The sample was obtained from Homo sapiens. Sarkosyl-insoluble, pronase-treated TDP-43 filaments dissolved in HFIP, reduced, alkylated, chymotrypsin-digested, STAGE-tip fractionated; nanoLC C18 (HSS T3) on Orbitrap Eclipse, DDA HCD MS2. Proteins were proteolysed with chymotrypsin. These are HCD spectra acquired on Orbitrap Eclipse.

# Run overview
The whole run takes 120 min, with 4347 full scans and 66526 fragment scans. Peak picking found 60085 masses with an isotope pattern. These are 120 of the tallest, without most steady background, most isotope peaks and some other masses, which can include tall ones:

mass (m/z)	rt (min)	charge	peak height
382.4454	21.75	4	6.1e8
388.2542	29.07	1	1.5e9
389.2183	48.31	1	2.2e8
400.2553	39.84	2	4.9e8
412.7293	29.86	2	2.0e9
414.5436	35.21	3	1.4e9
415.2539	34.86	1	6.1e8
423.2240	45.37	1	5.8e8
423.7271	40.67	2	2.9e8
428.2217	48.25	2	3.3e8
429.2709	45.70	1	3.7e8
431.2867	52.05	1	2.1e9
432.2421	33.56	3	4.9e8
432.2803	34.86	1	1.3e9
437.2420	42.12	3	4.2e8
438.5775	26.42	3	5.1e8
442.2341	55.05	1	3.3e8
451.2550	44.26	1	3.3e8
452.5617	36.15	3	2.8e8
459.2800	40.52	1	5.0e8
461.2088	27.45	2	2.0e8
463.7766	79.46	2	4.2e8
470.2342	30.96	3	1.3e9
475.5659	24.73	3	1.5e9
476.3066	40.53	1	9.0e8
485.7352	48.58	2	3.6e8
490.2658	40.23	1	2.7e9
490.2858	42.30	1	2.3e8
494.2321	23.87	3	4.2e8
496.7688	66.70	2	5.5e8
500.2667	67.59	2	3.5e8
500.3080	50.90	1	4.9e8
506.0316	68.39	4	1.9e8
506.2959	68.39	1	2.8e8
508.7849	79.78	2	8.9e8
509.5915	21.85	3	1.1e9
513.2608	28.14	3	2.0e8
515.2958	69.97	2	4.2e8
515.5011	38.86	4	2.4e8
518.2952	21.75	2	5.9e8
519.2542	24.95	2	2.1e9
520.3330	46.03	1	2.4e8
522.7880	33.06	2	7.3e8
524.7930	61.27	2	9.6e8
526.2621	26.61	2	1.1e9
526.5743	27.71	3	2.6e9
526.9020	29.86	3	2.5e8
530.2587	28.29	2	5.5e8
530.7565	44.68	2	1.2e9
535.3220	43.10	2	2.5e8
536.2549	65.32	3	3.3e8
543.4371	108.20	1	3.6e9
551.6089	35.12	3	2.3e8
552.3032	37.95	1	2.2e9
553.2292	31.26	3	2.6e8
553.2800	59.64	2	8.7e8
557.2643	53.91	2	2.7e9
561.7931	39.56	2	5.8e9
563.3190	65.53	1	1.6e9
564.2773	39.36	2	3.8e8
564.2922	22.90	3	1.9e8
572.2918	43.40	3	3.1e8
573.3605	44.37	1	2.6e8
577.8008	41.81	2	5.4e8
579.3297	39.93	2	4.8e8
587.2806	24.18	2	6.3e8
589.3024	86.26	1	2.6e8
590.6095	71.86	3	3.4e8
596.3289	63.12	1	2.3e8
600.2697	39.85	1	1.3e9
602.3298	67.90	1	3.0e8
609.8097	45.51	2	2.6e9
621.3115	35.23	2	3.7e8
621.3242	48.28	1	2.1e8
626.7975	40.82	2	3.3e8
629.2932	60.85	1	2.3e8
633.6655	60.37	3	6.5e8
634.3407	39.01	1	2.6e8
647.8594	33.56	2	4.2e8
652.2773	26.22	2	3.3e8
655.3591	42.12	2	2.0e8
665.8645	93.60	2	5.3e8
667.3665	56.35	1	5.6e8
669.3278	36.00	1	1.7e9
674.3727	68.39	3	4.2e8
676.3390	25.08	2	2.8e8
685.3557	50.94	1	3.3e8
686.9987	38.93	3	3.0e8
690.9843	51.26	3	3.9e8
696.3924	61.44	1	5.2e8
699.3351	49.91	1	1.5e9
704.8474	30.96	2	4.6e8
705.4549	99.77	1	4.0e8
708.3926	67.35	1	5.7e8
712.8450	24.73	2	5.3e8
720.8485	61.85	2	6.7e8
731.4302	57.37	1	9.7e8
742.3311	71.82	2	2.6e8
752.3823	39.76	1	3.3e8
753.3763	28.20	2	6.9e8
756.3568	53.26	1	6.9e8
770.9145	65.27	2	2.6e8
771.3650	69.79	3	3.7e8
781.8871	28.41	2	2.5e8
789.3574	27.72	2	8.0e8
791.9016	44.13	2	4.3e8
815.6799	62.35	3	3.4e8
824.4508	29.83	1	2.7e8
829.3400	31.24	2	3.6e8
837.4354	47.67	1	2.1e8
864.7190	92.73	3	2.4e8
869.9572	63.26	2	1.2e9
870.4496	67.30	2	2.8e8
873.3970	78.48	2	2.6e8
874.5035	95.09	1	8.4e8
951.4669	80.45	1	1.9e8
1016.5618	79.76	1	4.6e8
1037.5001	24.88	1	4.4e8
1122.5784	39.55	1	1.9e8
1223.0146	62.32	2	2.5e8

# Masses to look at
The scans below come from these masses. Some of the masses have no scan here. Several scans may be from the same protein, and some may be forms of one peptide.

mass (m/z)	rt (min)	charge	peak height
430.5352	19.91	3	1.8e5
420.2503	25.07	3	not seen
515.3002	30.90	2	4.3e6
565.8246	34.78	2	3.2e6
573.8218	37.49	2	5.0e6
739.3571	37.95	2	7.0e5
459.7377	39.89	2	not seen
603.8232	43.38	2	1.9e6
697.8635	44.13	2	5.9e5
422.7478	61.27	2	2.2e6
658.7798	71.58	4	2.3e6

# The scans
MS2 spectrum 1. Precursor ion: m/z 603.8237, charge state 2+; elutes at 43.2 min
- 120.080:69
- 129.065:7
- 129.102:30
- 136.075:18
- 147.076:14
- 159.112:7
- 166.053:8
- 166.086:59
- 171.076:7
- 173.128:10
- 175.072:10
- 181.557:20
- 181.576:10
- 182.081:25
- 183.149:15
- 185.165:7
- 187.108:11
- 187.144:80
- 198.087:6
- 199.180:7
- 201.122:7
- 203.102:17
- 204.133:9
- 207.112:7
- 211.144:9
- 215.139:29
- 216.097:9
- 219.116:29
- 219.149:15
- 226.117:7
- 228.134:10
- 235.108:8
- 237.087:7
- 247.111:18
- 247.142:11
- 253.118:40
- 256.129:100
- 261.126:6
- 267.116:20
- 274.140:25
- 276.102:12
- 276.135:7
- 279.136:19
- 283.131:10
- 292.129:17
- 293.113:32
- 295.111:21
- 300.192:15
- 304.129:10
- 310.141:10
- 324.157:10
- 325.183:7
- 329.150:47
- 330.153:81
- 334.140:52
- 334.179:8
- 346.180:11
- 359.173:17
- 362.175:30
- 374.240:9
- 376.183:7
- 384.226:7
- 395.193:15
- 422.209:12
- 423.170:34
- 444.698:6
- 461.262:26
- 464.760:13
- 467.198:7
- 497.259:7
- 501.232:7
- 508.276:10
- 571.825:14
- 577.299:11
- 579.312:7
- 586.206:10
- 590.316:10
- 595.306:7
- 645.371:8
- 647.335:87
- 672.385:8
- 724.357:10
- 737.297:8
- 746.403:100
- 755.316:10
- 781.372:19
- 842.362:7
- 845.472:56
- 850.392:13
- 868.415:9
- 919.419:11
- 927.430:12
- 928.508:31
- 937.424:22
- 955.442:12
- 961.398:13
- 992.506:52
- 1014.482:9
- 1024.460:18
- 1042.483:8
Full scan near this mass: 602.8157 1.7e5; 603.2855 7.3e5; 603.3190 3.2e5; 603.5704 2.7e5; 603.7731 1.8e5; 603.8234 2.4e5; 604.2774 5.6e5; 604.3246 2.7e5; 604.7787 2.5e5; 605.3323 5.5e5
Peaks accounted for:
129.102: y1-H2O
187.108: y2-NH3
187.144: a2
204.133: y2
215.139: b2
228.134: GLG internal
300.192: y3-NH3
334.179: a3
346.180: M[Oxidation]VV internal
362.175: b3
374.240: y4
571.825: precursor-CH4SO++
590.316: y6
595.306: precursor-NH3++
647.335: y7
746.403: y8
845.472: y9
928.508: y10-CH4SO
992.506: y10
Interpretation: TLM[Oxidation]VVGESGLGK, 0.99
Protein: Septin-7 (SEPTIN7, Q16181) (or a close relative)

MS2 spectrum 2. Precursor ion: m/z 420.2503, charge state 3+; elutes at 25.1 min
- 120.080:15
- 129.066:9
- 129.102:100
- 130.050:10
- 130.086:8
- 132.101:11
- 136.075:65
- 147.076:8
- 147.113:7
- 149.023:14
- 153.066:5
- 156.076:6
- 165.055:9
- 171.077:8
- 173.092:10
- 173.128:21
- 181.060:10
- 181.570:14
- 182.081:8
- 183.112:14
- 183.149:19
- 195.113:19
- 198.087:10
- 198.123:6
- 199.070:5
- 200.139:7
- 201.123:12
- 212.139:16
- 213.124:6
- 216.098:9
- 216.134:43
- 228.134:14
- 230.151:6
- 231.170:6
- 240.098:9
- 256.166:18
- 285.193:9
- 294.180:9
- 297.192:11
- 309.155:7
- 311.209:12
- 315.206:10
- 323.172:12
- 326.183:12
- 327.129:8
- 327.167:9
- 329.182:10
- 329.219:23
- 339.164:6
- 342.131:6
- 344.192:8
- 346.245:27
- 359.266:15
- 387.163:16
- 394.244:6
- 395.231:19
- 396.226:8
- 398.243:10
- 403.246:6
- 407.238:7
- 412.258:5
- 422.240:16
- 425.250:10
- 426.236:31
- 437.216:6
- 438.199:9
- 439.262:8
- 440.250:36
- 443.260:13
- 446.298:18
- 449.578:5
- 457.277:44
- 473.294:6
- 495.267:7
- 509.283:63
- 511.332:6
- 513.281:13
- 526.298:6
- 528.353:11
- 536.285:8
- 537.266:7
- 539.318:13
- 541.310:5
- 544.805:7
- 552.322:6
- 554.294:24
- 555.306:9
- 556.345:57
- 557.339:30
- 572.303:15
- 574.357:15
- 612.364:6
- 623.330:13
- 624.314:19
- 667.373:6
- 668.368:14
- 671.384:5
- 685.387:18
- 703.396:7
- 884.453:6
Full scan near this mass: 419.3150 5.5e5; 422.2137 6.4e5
Peaks accounted for:
132.101: y1
212.139: b2-H2O
213.124: b2-NH3
230.151: b2
231.170: y2
297.192: SKV-H2O internal
311.209: b3-H2O
315.206: SKV internal
326.183: QSK-H2O internal
329.182: TVQ internal
329.219: b3
344.192: QSK internal
359.266: y3
439.262: b4-H2O
440.250: b4-NH3
443.260: QSKV internal
446.298: y4
457.277: b4
528.353: a5
539.318: b5-NH3
556.345: b5
574.357: y5
667.373: b6-H2O
668.368: b6-NH3
685.387: b6
703.396: y6
Interpretation: KTVQVEQSKVL, 0.99
Protein: Septin-7 (SEPTIN7, Q16181)

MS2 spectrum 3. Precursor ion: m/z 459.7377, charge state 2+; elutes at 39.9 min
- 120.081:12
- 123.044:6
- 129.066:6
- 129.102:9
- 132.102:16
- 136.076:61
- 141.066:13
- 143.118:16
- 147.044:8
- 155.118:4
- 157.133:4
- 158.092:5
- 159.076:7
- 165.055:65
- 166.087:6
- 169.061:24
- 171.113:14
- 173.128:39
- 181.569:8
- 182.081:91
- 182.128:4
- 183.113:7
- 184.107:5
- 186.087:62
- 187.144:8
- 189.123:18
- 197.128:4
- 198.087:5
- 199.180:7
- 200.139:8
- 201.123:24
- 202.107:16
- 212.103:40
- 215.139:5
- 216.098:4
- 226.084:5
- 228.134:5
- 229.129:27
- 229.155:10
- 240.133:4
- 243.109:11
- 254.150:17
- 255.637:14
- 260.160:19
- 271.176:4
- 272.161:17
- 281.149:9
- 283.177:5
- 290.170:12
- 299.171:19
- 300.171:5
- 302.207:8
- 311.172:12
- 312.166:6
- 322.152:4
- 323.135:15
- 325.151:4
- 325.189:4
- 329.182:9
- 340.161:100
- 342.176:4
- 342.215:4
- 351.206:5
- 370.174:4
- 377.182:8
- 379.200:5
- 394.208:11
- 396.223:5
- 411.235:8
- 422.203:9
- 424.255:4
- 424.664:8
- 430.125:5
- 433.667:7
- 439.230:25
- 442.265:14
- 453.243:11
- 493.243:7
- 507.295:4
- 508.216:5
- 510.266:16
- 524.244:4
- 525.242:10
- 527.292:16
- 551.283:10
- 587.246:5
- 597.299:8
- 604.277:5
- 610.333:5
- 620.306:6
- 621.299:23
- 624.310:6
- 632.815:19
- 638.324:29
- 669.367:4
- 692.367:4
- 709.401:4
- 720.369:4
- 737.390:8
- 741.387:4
Peaks accounted for:
136.076: imm. Y
158.092: a2
169.061: b2-NH3
182.081: y1
186.087: b2
271.176: a3
281.149: y2
299.171: b3
325.189: NLP internal
340.161: PNQ internal
342.176: NQV internal
379.200: b4-NH3
396.223: b4
439.230: NLPN internal
453.243: LPNQ internal
493.243: b5-NH3
510.266: b5
610.333: a6
620.306: y5
621.299: b6-NH3
638.324: b6
709.401: a7
720.369: b7-NH3
737.390: b7
Interpretation: ANLPNQVY, 0.99
Protein: Septin-7 (SEPTIN7, Q16181)

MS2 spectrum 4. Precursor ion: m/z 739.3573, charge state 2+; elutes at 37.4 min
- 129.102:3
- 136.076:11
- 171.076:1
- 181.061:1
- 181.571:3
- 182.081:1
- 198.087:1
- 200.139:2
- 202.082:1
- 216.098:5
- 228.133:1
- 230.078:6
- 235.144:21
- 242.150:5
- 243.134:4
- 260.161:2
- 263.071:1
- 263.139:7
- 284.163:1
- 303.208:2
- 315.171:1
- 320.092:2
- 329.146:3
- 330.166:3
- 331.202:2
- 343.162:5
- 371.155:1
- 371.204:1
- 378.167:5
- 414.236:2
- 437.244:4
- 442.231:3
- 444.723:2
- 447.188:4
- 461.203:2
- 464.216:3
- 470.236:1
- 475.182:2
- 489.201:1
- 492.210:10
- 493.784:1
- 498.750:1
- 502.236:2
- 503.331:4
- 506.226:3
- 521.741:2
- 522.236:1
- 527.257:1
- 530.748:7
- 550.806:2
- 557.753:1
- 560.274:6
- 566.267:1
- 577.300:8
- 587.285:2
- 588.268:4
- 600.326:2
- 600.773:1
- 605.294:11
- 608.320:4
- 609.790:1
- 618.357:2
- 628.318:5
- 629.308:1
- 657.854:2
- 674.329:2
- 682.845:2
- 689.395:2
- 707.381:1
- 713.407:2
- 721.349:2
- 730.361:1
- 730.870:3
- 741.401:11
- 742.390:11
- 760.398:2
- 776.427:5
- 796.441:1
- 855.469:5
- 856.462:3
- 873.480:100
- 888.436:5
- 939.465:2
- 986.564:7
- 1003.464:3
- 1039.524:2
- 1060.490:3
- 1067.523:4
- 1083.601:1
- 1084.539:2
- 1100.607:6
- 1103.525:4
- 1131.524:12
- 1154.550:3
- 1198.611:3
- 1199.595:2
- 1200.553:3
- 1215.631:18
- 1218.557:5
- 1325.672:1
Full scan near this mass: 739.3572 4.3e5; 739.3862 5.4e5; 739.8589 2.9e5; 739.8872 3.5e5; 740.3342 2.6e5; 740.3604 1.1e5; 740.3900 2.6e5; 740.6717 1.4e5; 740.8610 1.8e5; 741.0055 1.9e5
Peaks accounted for:
242.150: y2-H2O
243.134: y2-NH3
260.161: y2
330.166: y3-NH3
371.204: b8++
444.723: b9++
502.236: b10++
521.741: b11-H2O++
522.236: b11-NH3++
530.748: b11++
557.753: b12-NH3++
566.267: b12++
600.326: a7
600.773: b13-H2O++
628.318: b7
713.407: a8
730.361: precursor-H2O++
741.401: b8
888.436: b9
939.465: b10-CH4SO
1003.464: b10
1060.490: b11
1067.523: b12-CH4SO
1103.525: a12
1131.524: b12
1154.550: b13-CH4SO
1200.553: b13-H2O
1218.557: b13
Interpretation: RGTAGNALM[Oxidation]DGASQL, 0.99
Protein: Fibrinogen beta chain (FGB, P02675)

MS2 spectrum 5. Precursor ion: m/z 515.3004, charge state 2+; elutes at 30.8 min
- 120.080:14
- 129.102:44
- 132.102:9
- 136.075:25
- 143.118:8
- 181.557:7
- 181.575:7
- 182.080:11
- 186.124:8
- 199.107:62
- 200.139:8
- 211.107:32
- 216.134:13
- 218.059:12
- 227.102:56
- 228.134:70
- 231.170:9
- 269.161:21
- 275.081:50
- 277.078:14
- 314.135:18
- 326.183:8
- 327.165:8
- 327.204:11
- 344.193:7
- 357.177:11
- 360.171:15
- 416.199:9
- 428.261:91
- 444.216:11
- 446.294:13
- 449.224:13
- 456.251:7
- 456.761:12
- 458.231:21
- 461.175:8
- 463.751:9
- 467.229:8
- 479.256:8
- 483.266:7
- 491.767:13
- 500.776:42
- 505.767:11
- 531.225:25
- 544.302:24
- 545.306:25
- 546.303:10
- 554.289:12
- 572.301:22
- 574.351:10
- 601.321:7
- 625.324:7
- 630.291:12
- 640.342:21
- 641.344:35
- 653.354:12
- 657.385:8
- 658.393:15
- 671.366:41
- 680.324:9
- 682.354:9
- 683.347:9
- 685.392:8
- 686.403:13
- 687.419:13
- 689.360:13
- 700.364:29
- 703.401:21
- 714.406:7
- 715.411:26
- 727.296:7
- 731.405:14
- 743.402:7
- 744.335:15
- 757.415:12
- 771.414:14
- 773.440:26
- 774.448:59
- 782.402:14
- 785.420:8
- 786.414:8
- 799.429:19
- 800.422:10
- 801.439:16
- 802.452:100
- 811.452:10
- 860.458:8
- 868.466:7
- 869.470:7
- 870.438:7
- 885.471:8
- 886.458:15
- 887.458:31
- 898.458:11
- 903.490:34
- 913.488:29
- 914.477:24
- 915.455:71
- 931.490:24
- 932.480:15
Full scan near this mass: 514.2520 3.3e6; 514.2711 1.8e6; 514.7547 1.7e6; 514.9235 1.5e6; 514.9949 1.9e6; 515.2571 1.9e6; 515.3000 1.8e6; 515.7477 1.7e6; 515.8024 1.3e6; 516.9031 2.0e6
Compared with scan 2, the neutral mass is about 229.14 Da lighter. Recurring here: scan 2's y1, y2, y4, y5 and y6. Moved by the same mass: that scan's b4 to 228.134 (b2 here), b5 to 327.204 (b3 here), b6 to 456.251 (b4 here).
Peaks accounted for:
132.102: y1
200.139: a2
211.107: b2-NH3
228.134: b2
231.170: y2
327.204: b3
446.294: y4
456.251: b4
456.761: y8-H2O++
574.351: y5
685.392: y6-H2O
703.401: y6
782.402: b7-NH3
799.429: b7
802.452: y7
913.488: y8-NH3
Interpretation: VQVEQSKVL, 0.99
Protein: Septin-7 (SEPTIN7, Q16181)

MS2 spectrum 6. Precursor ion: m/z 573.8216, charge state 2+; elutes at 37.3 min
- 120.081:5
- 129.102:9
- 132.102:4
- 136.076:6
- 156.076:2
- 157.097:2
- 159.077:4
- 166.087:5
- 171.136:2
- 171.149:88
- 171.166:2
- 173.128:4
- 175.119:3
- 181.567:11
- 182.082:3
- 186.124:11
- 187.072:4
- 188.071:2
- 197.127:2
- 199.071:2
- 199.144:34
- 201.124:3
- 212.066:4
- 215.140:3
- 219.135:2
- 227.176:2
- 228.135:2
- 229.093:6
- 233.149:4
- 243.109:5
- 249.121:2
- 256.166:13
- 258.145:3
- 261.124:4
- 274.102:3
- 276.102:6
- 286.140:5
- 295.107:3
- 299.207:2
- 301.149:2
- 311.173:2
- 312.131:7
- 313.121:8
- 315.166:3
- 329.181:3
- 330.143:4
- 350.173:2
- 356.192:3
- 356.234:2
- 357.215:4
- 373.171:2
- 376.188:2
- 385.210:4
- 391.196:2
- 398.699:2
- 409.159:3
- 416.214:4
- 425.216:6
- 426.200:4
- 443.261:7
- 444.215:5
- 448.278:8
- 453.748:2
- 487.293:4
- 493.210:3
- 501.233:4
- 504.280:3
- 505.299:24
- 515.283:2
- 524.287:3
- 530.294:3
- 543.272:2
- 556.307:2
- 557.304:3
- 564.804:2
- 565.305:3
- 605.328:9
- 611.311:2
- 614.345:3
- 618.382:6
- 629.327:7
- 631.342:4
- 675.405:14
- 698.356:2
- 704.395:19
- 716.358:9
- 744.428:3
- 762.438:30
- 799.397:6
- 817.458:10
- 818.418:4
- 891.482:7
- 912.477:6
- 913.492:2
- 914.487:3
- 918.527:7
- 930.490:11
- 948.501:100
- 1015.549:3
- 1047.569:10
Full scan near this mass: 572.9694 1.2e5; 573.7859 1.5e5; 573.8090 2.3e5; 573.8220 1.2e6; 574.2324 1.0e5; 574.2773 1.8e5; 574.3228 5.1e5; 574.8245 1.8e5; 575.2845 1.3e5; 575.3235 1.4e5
Peaks accounted for:
129.102: VG-CO internal
132.102: y1
157.097: VG internal
159.077: GE-CO internal
171.149: a2
186.124: GK internal
187.072: GE internal
199.144: b2
215.140: y2-H2O
228.135: GLG internal
233.149: y2
256.166: b3
258.145: SGL internal
274.102: GES internal
286.140: VGE internal
299.207: LGK internal
315.166: SGLG internal
357.215: a4
373.171: VGES internal
385.210: b4
448.278: y4
487.293: y5-H2O
505.299: y5
515.283: y11-H2O++
524.287: y11++
565.305: precursor-NH3++
618.382: y6
675.405: y7
744.428: y8-H2O
762.438: y8
891.482: y9
914.487: b10
930.490: y10-H2O
948.501: y10
1015.549: b11
1047.569: y11
Interpretation: VVGESGLGKSTL, 0.99
Protein: Septin-7 (SEPTIN7, Q16181) (or a close relative)

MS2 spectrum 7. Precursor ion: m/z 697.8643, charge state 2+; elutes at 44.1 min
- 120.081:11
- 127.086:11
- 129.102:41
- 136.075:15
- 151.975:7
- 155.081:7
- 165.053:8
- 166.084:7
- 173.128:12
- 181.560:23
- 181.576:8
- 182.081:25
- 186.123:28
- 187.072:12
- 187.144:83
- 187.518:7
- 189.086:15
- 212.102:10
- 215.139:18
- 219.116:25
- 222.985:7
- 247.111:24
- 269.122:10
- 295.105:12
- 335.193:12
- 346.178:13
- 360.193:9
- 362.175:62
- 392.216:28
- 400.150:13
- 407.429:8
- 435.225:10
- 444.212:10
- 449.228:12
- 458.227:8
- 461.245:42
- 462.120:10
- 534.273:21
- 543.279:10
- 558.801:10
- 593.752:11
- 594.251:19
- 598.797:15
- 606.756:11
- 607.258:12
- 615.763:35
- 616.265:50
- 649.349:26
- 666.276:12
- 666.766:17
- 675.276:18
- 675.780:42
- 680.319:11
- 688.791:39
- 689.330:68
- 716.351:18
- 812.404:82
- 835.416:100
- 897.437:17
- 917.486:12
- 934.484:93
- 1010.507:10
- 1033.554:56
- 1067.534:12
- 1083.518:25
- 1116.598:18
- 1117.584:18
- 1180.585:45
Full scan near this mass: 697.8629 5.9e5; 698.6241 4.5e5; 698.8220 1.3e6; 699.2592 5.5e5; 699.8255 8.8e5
Relative to scan 1, the neutral mass is about 188.08 Da heavier. Shared peaks include scan 1's b2 and b3. Moved by the same mass: that scan's y2 to 392.216 (y4 here), y7 to 835.416 (y9 here), y8 to 934.484 (y10 here), y9 to 1033.554 (y11 here), y10 to 1180.585 (y12 here).
Peaks accounted for:
187.144: a2
189.086: y2-H2O
215.139: b2
335.193: y3
346.178: M[Oxidation]VV internal
360.193: LM[Oxidation]V internal
362.175: b3
392.216: y4
461.245: b4
649.349: y7
835.416: y9
934.484: y10
1033.554: y11
1180.585: y12
Interpretation: TLM[Oxidation]VVGESGLGKST, 0.99
Protein: Septin-7 (SEPTIN7, Q16181) (or a close relative)

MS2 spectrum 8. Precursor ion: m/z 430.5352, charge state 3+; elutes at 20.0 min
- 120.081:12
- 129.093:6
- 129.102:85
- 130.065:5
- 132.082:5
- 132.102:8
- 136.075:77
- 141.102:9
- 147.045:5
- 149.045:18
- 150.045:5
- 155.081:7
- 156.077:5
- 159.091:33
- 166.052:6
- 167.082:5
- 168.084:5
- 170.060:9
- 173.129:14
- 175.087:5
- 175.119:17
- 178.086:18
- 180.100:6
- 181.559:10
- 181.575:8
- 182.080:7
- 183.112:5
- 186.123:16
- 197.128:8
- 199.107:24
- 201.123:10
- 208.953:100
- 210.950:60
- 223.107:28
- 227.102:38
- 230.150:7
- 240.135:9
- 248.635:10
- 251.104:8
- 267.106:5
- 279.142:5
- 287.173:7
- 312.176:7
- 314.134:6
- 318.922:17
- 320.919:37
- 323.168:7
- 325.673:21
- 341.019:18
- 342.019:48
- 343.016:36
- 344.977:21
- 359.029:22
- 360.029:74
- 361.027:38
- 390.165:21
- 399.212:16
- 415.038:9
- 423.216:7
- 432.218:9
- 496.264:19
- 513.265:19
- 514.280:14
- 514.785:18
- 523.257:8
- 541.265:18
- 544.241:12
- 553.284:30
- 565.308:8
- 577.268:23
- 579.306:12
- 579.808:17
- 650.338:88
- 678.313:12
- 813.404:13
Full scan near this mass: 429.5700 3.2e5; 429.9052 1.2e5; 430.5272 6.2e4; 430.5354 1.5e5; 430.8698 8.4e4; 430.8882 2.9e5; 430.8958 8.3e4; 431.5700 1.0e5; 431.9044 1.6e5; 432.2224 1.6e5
Peaks accounted for:
136.075: imm. Y
175.119: y1
223.107: a2
248.635: y4++
251.104: b2
312.176: y2
314.134: SPE internal
325.673: y6++
390.165: PEY internal
399.212: y3
496.264: y4
544.241: PEYPG internal
553.284: y5
650.338: y6
813.404: y7
Interpretation: YSPEYPGPSHR, 0.99
Protein: Septin-7 (SEPTIN7, Q16181)

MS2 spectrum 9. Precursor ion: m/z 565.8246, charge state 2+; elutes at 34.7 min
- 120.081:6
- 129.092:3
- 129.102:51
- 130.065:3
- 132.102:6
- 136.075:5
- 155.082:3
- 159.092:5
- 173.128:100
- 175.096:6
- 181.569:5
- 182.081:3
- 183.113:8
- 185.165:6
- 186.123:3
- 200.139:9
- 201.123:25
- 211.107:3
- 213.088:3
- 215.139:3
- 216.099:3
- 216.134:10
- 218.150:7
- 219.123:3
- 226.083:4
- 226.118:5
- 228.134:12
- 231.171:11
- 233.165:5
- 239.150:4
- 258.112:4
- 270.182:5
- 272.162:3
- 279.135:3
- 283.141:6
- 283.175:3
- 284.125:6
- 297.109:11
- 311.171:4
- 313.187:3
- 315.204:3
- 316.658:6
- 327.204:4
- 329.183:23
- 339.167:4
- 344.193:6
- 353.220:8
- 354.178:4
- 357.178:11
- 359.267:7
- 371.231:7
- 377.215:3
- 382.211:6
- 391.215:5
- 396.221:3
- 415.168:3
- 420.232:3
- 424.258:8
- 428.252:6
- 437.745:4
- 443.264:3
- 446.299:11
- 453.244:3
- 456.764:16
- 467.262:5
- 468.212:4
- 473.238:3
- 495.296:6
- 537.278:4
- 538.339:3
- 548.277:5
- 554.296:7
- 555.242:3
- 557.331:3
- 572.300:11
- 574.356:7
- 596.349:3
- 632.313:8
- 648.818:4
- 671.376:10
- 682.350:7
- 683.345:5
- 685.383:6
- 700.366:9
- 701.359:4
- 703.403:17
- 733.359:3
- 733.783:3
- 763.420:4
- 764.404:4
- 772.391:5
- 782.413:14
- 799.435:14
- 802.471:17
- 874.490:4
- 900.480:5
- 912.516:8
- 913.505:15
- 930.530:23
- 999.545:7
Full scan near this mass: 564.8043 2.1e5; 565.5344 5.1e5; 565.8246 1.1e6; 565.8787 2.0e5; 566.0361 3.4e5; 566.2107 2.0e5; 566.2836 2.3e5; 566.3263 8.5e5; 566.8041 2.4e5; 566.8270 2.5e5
Against scan 5, this peptide measures about 101.05 Da heavier. Recurring here: that scan's y1, y2, y4, y5, y6 and y7. Moved by the same mass: that scan's b2 to 329.183 (b3 here), b3 to 428.252 (b4 here), b7 to 900.480 (b8 here).
Peaks accounted for:
132.102: y1
173.128: a2
183.113: b2-H2O
200.139: VQ-CO internal
201.123: b2
216.099: QS internal
216.134: SK internal
228.134: VQ internal
231.171: y2
258.112: EQ internal
311.171: b3-H2O
315.204: SKV internal
327.204: VQV internal
329.183: b3
339.167: QVE-H2O internal
344.193: QSK internal
357.178: QVE internal
359.267: y3
428.252: b4
443.264: QSKV internal
446.299: y4
456.764: y8-H2O++
473.238: EQSK internal
557.331: y5-NH3
574.356: y5
685.383: y6-H2O
703.403: y6
772.391: b7
802.471: y7
900.480: b8
912.516: y8-H2O
913.505: y8-NH3
930.530: y8
999.545: b9
Interpretation: TVQVEQSKVL, 0.99
Protein: Septin-7 (SEPTIN7, Q16181)

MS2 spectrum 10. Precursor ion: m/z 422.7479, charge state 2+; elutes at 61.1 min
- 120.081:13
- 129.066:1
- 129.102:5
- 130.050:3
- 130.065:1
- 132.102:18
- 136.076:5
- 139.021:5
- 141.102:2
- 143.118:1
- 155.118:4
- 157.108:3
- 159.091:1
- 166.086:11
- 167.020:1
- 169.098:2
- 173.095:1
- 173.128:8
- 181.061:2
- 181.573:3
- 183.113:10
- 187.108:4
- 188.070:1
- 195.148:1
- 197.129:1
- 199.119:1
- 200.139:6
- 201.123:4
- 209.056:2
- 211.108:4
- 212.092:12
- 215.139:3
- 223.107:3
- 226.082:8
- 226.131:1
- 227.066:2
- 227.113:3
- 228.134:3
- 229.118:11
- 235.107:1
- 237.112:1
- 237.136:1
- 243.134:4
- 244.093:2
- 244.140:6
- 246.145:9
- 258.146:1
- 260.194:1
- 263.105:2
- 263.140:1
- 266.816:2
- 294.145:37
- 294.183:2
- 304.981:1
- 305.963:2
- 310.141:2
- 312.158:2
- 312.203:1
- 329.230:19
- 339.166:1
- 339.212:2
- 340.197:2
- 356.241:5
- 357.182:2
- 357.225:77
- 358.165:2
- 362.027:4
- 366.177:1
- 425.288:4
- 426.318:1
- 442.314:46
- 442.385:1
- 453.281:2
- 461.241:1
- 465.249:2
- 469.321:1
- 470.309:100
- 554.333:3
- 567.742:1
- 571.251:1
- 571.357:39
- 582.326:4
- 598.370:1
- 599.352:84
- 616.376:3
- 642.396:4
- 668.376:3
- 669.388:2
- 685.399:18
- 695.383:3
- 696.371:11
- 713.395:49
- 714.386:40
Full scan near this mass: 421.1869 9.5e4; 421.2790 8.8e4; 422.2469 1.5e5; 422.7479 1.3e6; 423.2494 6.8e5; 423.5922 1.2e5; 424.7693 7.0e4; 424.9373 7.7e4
Peaks accounted for:
132.102: y1
173.128: SI-CO internal
183.113: SI-H2O internal
201.123: SI internal
215.139: LE-CO internal
226.082: EN-H2O internal
226.131: b2-H2O
227.113: b2-NH3
228.134: y2-H2O
229.118: y2-NH3
243.134: LE internal
244.093: EN internal
244.140: b2
246.145: y2
329.230: a3
339.212: b3-H2O
340.197: b3-NH3
357.225: b3
358.165: y3-NH3
442.314: a4
453.281: b4-NH3
470.309: b4
571.357: a5
582.326: b5-NH3
599.352: b5
685.399: a6
695.383: b6-H2O
696.371: b6-NH3
713.395: b6
Interpretation: RSILENL, 0.80
Protein: Fibrinogen beta chain (FGB, P02675), if the peptide is right

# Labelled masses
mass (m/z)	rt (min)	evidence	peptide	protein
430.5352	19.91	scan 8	YSPEYPGPSHR	SEPTIN7
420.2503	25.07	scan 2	KTVQVEQSKVL	SEPTIN7
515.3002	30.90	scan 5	VQVEQSKVL	SEPTIN7
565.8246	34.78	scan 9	TVQVEQSKVL	SEPTIN7
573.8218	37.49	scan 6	VVGESGLGKSTL	SEPTIN7 (or a close relative)
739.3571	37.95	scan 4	RGTAGNALM[Oxidation]DGASQL	FGB
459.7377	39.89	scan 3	ANLPNQVY	SEPTIN7
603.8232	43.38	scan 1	TLM[Oxidation]VVGESGLGK	SEPTIN7 (or a close relative)
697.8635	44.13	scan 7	TLM[Oxidation]VVGESGLGKST	SEPTIN7 (or a close relative)
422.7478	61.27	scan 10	RSILENL (uncertain)	FGB, if the peptide is right
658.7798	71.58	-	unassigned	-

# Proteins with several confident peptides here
- Scans 1, 2, 3, 5, 6, 7, 8 and 9: 8 peptides of Septin-7 (SEPTIN7, Q16181). These scans cover residues 34-41, 52-66, 76-86 and 89-99 of its 437 residues. 3 of the peptides could also come from a close relative.